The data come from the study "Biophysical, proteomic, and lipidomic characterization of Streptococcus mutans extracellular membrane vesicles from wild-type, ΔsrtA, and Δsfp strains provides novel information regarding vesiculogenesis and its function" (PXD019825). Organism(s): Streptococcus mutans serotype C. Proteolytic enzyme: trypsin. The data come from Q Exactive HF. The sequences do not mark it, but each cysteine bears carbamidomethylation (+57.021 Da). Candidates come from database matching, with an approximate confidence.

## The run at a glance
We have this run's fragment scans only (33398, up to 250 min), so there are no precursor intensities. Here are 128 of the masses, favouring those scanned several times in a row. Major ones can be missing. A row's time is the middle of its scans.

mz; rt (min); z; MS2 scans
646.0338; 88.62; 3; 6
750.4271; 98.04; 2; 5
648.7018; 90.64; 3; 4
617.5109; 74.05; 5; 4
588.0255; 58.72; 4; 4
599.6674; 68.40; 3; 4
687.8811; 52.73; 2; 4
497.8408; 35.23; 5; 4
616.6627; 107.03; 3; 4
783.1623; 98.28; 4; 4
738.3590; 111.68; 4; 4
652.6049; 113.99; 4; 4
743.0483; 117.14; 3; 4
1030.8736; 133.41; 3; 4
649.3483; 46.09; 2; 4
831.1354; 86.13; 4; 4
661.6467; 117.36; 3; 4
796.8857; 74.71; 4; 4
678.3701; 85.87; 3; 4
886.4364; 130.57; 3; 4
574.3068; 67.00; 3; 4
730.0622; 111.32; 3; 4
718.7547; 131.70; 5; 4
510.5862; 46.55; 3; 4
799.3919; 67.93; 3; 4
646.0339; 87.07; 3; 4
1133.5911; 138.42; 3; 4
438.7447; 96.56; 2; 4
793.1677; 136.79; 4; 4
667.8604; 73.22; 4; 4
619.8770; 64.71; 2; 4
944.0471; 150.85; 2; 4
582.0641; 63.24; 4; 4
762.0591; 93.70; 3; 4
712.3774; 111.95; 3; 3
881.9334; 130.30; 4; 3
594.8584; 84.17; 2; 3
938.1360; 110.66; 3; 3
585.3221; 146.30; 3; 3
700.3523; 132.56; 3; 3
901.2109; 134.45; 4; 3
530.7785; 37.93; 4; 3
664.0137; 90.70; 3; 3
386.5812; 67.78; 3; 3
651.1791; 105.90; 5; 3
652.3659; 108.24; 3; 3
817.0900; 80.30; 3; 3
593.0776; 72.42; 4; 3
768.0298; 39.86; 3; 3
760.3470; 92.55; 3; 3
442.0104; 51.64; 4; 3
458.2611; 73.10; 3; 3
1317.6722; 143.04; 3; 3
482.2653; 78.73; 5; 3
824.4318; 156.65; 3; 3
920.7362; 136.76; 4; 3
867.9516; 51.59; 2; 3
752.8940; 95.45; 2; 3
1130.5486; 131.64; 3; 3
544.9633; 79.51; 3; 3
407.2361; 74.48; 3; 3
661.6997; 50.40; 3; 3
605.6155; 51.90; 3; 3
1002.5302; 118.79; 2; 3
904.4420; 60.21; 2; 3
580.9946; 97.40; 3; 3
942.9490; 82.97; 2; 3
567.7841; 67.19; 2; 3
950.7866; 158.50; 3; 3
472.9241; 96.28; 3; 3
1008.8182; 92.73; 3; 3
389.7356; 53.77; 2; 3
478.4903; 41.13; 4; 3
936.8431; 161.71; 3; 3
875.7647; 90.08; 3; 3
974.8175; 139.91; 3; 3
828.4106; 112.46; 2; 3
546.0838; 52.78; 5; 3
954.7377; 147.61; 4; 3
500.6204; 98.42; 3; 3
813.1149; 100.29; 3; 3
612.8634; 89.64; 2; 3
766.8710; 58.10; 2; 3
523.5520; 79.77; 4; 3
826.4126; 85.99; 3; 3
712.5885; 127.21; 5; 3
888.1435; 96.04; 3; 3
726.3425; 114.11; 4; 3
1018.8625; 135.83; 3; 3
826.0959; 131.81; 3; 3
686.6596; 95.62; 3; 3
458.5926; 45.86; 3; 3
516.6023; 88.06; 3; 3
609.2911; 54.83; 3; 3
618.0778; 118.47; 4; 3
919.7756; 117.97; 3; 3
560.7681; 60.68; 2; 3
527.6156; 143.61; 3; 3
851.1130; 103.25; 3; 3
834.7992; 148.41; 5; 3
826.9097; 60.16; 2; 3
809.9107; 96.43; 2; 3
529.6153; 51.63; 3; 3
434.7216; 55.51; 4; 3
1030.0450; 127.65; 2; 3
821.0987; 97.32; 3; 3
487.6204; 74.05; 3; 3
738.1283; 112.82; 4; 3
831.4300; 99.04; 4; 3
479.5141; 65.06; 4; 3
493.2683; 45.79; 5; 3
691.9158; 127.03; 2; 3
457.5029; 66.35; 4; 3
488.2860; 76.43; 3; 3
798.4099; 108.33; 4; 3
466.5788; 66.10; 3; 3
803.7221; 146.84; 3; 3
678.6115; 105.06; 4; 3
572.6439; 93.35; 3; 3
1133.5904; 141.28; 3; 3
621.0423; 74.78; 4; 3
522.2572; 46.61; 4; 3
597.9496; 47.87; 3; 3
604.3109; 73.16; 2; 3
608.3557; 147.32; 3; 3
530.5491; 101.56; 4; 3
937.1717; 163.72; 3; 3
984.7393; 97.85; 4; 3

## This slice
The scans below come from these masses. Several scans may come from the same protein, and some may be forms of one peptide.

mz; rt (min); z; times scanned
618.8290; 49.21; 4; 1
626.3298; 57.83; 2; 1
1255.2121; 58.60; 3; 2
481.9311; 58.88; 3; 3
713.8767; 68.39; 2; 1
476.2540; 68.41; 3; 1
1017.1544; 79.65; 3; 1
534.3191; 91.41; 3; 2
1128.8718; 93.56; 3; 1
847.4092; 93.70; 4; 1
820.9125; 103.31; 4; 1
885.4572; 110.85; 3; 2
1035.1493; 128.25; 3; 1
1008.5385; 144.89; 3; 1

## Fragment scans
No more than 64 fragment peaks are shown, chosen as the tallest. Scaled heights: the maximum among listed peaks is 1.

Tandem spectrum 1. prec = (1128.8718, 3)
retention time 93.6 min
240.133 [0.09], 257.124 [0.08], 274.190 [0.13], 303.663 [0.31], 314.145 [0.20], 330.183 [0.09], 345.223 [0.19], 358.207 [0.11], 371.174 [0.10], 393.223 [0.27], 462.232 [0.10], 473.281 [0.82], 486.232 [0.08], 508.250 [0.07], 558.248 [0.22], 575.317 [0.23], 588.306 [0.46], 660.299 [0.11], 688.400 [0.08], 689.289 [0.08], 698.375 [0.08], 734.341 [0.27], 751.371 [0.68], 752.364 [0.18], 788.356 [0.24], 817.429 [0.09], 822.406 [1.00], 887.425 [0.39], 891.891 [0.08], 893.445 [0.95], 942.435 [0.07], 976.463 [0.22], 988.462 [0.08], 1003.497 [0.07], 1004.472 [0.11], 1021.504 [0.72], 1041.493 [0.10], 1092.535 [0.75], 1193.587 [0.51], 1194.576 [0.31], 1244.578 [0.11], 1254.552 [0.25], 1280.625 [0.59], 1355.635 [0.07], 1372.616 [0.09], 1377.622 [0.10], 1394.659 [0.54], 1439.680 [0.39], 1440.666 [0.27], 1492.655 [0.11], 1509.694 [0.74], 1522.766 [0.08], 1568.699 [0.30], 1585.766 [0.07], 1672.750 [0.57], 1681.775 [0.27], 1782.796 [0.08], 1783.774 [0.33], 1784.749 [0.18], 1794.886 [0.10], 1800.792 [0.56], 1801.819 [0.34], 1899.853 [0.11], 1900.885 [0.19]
Assigned peaks:
257.124: int(QQ)
274.190: y2
314.145: int(GQQ)
330.183: b3
345.223: y3
473.281: y4
588.306: y5
660.299: b7
734.341: y6-NH3
751.371: y6
788.356: b8
822.406: y7
887.425: b9
891.891: y16-H2O++
893.445: y8
988.462: b10
1003.497: y9-H2O
1004.472: y9-NH3
1021.504: y9
1041.493: b11-H2O
1092.535: y10
1193.587: y11
1244.578: b13
1280.625: y12
1355.635: b14-NH3
1377.622: y13-NH3
1394.659: y13
1440.666: y27-NH3++
1492.655: y14-NH3
1509.694: y14
1672.750: y15
1782.796: y16-H2O
1783.774: y16-NH3
1800.792: y16
1899.853: y17
Potential peptides:
* VMVSAGDQVTAGQQLVQYDNSTAQAAYDQAVR, 99%
Protein: Efflux RND transporter periplasmic adaptor subunit (IGS65_003825, A0AAX1K4G5)

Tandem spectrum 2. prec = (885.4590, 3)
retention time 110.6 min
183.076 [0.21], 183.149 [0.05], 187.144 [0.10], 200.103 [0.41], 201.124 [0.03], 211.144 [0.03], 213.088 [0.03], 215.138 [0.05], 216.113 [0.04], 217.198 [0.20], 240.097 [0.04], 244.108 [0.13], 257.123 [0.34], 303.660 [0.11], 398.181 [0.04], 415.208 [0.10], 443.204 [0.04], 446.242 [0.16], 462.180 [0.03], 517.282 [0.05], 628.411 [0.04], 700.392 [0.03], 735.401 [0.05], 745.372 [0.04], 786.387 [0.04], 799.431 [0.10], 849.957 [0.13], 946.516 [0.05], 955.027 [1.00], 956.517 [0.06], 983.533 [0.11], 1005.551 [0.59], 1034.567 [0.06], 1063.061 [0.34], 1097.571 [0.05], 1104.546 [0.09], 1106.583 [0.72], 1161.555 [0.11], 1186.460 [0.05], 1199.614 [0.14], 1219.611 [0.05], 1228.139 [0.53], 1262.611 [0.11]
Assigned peaks:
183.076: b2-NH3
183.149: int(PL-CO)
187.144: int(LT-CO)
200.103: b2
211.144: int(PL)
215.138: int(LT)
216.113: int(GW-CO)
240.097: b3-NH3
244.108: int(GW)
257.123: b3
415.208: a4
443.204: b4
628.411: y6
735.401: y14++
799.431: y15++
849.957: y16++
946.516: y18-NH3++
955.027: y18++
1005.551: y19++
1063.061: y20++
1097.571: y21-H2O++
1106.583: y21++
1199.614: y22++
1219.611: y23-NH3++
1228.139: y23++
Potential peptides:
* AQGWSDTPLTQAGEEGIRELGIGLR, 90%
Protein: Histidine phosphatase family protein (IGS65_008010, A0A0A8K891)

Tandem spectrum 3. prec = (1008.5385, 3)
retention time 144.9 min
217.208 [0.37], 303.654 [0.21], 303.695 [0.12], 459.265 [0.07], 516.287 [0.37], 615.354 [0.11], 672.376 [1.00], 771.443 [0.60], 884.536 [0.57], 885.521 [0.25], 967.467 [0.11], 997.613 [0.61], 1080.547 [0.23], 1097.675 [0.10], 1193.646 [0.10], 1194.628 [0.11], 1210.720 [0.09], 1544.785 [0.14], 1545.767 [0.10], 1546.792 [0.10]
Assigned peaks:
459.265: y4
516.287: y5
615.354: y6
672.376: y7
771.443: y8
967.467: b8
997.613: y10
1080.547: b9
1210.720: y12
Potential peptides:
* KLMNFFADILNDTSTTNVLLVGVGNIGR picked at isotope +1, 80%
* KLMNFFADILN(deam)DTSTTNVLLVGVGNIGR, 5%
A deamidated peptide is hard to tell from a heavier isotope of the unmodified one.
Protein: Redox-sensing transcriptional repressor Rex (rex, Q8DU91)

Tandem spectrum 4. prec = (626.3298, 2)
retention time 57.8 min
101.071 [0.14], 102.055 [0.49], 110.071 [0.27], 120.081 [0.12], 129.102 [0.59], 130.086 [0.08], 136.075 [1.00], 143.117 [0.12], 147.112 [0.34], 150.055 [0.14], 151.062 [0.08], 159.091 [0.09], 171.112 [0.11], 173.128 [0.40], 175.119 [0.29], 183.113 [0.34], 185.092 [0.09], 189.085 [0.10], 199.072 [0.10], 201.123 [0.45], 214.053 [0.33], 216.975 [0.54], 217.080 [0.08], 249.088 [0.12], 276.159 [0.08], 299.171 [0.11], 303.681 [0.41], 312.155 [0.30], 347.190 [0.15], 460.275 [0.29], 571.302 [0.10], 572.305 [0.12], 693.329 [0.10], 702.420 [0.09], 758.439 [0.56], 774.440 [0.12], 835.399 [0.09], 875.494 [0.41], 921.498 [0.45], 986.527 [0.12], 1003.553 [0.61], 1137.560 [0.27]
Assigned peaks:
101.071: Imm-Q
102.055: Imm-E
175.119: y1
185.092: b2-CH4SO
249.088: b2
774.440: y6
875.494: y7
986.527: y8-NH3
1003.553: y8
Potential peptides:
* TM(ox)QTMEIILR, 90%
Protein: Histidine phosphatase family protein (IGS65_008010, A0A0A8K891)
Likely interfering peptide: LSEYGLQLAEK (2+, m/z 625.84): y1 147.112, b2 201.123, y3 347.190, y4 460.275, y7 758.439, y8 921.498

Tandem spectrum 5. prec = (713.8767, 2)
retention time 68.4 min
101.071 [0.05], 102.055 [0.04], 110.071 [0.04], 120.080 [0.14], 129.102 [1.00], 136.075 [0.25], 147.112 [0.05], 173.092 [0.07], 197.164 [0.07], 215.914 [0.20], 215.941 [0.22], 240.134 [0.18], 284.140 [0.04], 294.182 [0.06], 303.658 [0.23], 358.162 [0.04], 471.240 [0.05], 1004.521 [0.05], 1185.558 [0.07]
Assigned peaks:
102.055: Imm-E
120.080: Imm-F
136.075: Imm-Y
294.182: y2
358.162: y5++
1004.521: b8
1185.558: y9
Potential peptides:
* KILEDIYEEKF, 90%
Protein: Histidine phosphatase family protein (IGS65_008010, A0A0A8K891)

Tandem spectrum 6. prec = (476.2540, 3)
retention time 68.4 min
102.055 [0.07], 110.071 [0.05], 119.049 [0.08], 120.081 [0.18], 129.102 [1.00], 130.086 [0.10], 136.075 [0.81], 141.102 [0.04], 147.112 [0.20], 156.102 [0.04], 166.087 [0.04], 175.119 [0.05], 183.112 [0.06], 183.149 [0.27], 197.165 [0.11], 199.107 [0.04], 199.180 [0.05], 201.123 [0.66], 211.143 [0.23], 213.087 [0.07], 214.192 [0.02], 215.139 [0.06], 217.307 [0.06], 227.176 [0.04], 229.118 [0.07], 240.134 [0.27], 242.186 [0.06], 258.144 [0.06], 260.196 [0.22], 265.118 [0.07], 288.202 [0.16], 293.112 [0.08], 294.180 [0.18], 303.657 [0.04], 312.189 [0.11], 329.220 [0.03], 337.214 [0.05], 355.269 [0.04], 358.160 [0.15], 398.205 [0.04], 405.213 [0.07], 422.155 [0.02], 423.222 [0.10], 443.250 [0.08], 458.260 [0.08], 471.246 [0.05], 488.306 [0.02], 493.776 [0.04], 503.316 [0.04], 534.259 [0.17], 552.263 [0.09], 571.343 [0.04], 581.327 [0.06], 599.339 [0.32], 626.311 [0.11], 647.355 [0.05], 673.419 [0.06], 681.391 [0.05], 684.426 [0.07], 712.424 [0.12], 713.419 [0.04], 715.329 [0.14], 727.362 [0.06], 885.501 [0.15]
Assigned peaks:
102.055: Imm-E
120.081: Imm-F
136.075: Imm-Y
166.087: y1
214.192: a2
242.186: b2
294.180: y2
355.269: b3
358.160: int(LED)
405.213: y3-H2O
422.155: int(YEE)
423.222: y3
471.246: int(ILED)
534.259: y4-H2O
552.263: y4
571.343: a5
581.327: b5-H2O
599.339: b5
684.426: a6
712.424: b6
715.329: y5
Potential peptides:
* KILEDIYEEKF, 99%
Protein: Histidine phosphatase family protein (IGS65_008010, A0A0A8K891)

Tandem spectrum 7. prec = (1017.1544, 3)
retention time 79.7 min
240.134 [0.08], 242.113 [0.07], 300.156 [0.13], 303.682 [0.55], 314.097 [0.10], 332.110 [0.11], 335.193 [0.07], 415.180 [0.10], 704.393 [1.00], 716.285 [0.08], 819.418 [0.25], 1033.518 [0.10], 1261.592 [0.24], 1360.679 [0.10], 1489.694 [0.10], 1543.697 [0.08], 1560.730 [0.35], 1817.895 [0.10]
Assigned peaks:
242.113: int(PSG)
300.156: b3
314.097: int(DDT-H2O)
332.110: int(DDT)
335.193: y3
415.180: b4
704.393: y7
819.418: y8
1033.518: y10
1261.592: y12
1360.679: y13
1489.694: b15
1543.697: b16-NH3
1560.730: b16
1817.895: y18
Potential peptides:
* ALDDTSVNSEVTGTVAEVNNDVDPSGKTSK, 90%
Protein: Efflux RND transporter periplasmic adaptor subunit (IGS65_003825, A0AAX1K4G5)

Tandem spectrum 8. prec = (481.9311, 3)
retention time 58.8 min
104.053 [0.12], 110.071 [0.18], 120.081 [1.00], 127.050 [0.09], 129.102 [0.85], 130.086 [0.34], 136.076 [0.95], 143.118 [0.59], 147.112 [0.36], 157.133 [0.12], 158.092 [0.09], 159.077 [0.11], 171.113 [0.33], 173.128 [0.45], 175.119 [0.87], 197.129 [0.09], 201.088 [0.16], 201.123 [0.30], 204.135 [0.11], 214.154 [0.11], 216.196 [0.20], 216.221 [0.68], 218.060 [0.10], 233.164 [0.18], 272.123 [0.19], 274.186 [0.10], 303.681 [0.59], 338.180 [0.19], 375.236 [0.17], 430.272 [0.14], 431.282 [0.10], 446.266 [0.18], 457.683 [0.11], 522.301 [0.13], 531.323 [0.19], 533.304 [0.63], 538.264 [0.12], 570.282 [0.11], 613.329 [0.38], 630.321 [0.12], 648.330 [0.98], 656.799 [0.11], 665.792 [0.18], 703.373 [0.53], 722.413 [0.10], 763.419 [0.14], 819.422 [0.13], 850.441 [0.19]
Assigned peaks:
158.092: y1-NH3
175.119: y1
214.154: a2
272.123: int(AEA)
274.186: y2
375.236: y3
446.266: y4
533.304: y5
630.321: y6-H2O
648.330: y6
Potential peptides:
* QIAEAIGIDSATVR, 90%
Protein: Redox-sensing transcriptional repressor Rex (rex, Q8DU91)

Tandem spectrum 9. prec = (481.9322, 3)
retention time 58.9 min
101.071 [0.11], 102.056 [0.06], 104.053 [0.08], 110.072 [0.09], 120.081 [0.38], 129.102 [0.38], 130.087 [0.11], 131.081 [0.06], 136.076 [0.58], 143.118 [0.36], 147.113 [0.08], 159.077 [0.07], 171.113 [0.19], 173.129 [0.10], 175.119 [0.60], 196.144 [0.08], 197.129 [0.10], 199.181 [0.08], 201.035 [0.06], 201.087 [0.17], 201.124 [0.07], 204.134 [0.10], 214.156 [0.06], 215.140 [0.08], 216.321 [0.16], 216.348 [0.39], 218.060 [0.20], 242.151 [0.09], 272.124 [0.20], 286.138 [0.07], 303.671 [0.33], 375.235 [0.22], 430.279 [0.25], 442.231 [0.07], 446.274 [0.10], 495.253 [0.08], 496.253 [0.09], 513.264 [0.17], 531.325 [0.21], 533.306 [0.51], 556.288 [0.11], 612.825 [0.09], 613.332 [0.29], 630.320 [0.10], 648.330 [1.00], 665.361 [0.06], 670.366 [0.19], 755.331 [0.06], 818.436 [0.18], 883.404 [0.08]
The same precursor as scan 8 and at about the same time. Shared peaks include scan 8's y1, y3, y4, y5 and y6.
Assigned peaks:
101.071: a1
102.056: Imm-E
175.119: y1
214.156: a2
242.151: b2
272.124: int(AEA)
286.138: int(GID)
375.235: y3
442.231: b4
446.274: y4
495.253: b5-H2O
513.264: b5
533.306: y5
630.320: y6-H2O
648.330: y6
665.361: b7-H2O
818.436: y8
Potential peptides:
* QIAEAIGIDSATVR, 99%
Protein: Redox-sensing transcriptional repressor Rex (rex, Q8DU91)

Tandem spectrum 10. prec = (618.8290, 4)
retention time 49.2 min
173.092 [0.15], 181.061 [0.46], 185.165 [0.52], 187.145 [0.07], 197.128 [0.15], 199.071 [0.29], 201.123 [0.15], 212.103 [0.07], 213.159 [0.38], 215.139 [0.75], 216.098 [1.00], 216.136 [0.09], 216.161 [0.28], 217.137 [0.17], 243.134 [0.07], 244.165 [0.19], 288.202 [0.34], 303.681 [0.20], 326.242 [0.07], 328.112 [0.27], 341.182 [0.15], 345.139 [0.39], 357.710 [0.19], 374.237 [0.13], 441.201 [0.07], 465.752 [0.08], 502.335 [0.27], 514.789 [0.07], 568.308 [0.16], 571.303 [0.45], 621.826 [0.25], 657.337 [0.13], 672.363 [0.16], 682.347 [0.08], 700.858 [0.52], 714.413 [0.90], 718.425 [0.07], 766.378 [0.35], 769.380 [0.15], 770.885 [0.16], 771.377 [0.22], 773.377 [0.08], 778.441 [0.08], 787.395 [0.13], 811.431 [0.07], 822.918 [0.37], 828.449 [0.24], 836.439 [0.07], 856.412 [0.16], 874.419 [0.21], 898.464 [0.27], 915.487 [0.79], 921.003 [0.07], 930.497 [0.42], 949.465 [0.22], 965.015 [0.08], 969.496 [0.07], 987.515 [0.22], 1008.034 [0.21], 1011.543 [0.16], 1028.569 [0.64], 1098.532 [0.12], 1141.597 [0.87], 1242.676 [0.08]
Assigned peaks:
187.145: int(TI-CO)
197.128: int(TI-H2O)
199.071: b2-NH3
201.123: int(IS)
212.103: int(NP)
215.139: int(TI)
216.098: b2
243.134: int(EI)
328.112: b3-NH3
341.182: int(PDK)
345.139: b3
357.710: y6++
374.237: y3
441.201: b4-NH3
502.335: y4
514.789: y9++
568.308: int(PDKNL)
672.363: y19+++
714.413: y6
770.885: b15-NH3++
778.441: y14++
811.431: y7-NH3
822.918: b16++
828.449: y7
898.464: y8-NH3
915.487: y8
921.003: y17++
1008.034: y19++
1011.543: y9-NH3
1028.569: y9
1098.532: b21-NH3++
Potential peptides:
* SQEISSGLDKGQTIISNPDKNLK, 99%
Protein: Efflux RND transporter periplasmic adaptor subunit (IGS65_003825, A0AAX1K4G5)

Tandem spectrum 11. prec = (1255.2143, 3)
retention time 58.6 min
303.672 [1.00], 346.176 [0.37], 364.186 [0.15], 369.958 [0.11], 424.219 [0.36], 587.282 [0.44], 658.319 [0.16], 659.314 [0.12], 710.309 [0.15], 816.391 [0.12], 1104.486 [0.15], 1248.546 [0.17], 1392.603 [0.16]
Assigned peaks:
346.176: b3-H2O
364.186: b3
424.219: y3
587.282: y4
658.319: y5
816.391: y7
1104.486: y10
1248.546: y12
1392.603: y14
Potential peptides:
* ISYISNYPNQDQSSQSQAADSSGSGSSSNSAAYNYK, 60%
Protein: Efflux RND transporter periplasmic adaptor subunit (IGS65_003825, A0AAX1K4G5), if the peptide is right

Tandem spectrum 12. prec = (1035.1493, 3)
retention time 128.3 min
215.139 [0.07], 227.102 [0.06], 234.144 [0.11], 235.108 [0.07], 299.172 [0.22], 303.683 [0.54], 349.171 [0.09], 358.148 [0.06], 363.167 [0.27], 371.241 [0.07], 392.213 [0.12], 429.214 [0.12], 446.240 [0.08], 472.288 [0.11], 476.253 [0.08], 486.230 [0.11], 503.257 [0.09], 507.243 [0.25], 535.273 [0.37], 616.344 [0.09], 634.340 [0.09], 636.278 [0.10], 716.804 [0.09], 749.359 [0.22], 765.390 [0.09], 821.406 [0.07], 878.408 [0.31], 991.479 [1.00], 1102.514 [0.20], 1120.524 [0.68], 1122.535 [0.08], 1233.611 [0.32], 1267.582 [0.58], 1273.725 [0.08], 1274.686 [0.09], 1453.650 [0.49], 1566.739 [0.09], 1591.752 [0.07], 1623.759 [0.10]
Assigned peaks: none made
Potential peptides: no reliable match

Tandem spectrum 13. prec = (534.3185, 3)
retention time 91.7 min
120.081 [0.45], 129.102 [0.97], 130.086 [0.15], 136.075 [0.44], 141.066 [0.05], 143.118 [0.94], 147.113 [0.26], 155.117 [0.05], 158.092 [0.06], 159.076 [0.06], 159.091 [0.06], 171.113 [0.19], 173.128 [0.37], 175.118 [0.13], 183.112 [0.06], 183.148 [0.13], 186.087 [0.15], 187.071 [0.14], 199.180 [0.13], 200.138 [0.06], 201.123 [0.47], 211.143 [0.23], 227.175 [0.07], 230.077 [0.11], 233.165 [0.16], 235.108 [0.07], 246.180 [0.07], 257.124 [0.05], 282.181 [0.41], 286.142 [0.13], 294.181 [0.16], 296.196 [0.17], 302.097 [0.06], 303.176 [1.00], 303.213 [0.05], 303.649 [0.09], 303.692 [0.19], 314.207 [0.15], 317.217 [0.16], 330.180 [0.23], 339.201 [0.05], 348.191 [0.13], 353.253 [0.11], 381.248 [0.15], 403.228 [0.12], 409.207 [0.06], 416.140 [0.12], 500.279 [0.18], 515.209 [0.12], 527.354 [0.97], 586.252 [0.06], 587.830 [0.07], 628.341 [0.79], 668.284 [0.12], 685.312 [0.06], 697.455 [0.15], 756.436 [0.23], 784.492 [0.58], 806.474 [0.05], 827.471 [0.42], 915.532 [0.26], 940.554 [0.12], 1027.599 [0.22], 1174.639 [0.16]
Assigned peaks: none made
Potential peptides: unassigned
Several fragments fit a peptide of similar m/z: GIDADNVMSGIPLAVK (3+, m/z 533.95): y1 147.113, b2 171.113, y2 246.180, b3 286.142, y3 317.217, y5 527.354, b7 685.312, y8 784.492, y9 915.532

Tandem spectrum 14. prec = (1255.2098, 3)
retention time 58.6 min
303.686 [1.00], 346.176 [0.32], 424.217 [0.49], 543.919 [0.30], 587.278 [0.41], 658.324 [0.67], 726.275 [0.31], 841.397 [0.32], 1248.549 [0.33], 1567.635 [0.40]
Assigned peaks:
346.176: b3-H2O
424.217: y3
587.278: y4
658.324: y5
841.397: b7
1248.549: y12
Potential peptides:
* ISYISNYPNQDQSSQSQAADSSGSGSSSNSAAYNYK, 60%
Protein: Efflux RND transporter periplasmic adaptor subunit (IGS65_003825, A0AAX1K4G5), if the peptide is right

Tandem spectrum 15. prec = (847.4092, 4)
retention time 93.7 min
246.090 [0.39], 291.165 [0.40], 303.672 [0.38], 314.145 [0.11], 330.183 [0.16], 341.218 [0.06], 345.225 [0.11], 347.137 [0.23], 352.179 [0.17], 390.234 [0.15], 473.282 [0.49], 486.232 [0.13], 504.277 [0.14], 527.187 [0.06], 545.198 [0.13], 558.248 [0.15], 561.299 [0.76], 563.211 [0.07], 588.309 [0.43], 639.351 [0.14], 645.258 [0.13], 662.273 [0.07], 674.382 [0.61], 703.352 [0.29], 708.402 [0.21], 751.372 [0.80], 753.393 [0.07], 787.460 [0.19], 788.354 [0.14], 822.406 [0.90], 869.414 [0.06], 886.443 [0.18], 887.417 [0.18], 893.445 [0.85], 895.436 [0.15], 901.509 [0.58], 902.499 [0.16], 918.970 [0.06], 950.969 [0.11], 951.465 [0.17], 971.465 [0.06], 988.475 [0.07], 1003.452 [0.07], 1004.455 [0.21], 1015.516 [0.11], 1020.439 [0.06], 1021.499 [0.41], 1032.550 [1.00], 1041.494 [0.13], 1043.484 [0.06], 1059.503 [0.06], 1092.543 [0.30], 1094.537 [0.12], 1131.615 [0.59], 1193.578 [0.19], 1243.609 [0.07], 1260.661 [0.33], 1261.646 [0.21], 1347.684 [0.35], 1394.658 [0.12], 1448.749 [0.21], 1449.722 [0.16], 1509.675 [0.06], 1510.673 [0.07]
Assigned peaks:
314.145: int(GQQ)
330.183: b3
341.218: int(QLV)
345.225: y3
473.282: y4
504.277: int(LVQY)
588.309: y5
751.372: y6
788.354: b8
822.406: y7
869.414: b9-H2O
887.417: b9
893.445: y8
971.465: b10-NH3
988.475: b10
1004.455: y9-NH3
1021.499: y9
1041.494: b11-H2O
1059.503: b11
1092.543: y10
1193.578: y11
1394.658: y13
1509.675: y14
1510.673: y14 13C
Potential peptides:
* VMVSAGDQVTAGQQLVQYDNSTAQAAYDQAVR picked at isotope +2, 90%
Protein: Efflux RND transporter periplasmic adaptor subunit (IGS65_003825, A0AAX1K4G5)

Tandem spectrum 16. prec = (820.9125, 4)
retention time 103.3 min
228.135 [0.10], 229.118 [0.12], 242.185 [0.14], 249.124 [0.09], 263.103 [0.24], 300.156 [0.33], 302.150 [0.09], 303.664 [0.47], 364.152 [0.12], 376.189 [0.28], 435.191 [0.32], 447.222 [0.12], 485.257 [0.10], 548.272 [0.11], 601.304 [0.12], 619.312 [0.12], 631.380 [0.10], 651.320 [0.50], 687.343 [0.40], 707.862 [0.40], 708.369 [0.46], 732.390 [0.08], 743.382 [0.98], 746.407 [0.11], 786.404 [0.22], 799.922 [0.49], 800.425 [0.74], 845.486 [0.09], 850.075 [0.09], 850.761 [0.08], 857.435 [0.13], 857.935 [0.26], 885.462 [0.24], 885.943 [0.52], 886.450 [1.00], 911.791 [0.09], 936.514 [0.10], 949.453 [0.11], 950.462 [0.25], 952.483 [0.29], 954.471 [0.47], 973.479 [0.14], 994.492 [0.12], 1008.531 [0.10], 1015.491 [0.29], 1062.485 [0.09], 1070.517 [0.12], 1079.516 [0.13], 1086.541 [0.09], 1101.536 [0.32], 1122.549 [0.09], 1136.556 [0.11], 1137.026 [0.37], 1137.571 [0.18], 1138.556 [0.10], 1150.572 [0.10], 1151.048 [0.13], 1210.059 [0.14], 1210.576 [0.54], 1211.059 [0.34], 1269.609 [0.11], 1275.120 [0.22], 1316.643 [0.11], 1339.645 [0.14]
Assigned peaks: none made
Potential peptides: no reliable match

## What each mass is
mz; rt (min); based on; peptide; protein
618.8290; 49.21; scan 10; SQEISSGLDKGQTIISNPDKNLK; Efflux RND transporter periplasmic adaptor subunit (A0AAX1K4G5)
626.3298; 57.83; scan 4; TM(ox)QTMEIILR; Histidine phosphatase family protein (A0A0A8K891)
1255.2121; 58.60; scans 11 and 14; ISYISNYPNQDQSSQSQAADSSGSGSSSNSAAYNYK (uncertain); Efflux RND transporter periplasmic adaptor subunit (A0AAX1K4G5), if the peptide is right
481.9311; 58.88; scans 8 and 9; QIAEAIGIDSATVR; rex
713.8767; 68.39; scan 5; KILEDIYEEKF; Histidine phosphatase family protein (A0A0A8K891)
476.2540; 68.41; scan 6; KILEDIYEEKF; Histidine phosphatase family protein (A0A0A8K891)
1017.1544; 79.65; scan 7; ALDDTSVNSEVTGTVAEVNNDVDPSGKTSK; Efflux RND transporter periplasmic adaptor subunit (A0AAX1K4G5)
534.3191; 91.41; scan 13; unassigned; -
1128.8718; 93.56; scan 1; VMVSAGDQVTAGQQLVQYDNSTAQAAYDQAVR; Efflux RND transporter periplasmic adaptor subunit (A0AAX1K4G5)
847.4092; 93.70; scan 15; VMVSAGDQVTAGQQLVQYDNSTAQAAYDQAVR picked at isotope +2; Efflux RND transporter periplasmic adaptor subunit (A0AAX1K4G5)
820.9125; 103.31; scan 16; unassigned; -
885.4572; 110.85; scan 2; AQGWSDTPLTQAGEEGIRELGIGLR; Histidine phosphatase family protein (A0A0A8K891)
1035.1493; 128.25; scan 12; unassigned; -
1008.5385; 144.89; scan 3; KLMNFFADILNDTSTTNVLLVGVGNIGR picked at isotope +1 (uncertain); rex

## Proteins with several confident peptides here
- Scans 1, 7, 10 and 15: 3 peptides of Efflux RND transporter periplasmic adaptor subunit (IGS65_003825, A0AAX1K4G5). These scans cover residues 88-119, 217-246 and 395-417 of its 433 residues. Scans 11 and 14 may belong here too.
- Scans 2, 4, 5 and 6: 3 peptides of Histidine phosphatase family protein (IGS65_008010, A0A0A8K891). These scans cover residues 22-46, 63-72 and 226-236 of its 236 residues.
- Scans 3, 8 and 9: 2 peptides of Redox-sensing transcriptional repressor Rex (rex, Q8DU91). These scans cover residues 37-50 and 70-97 of its 213 residues.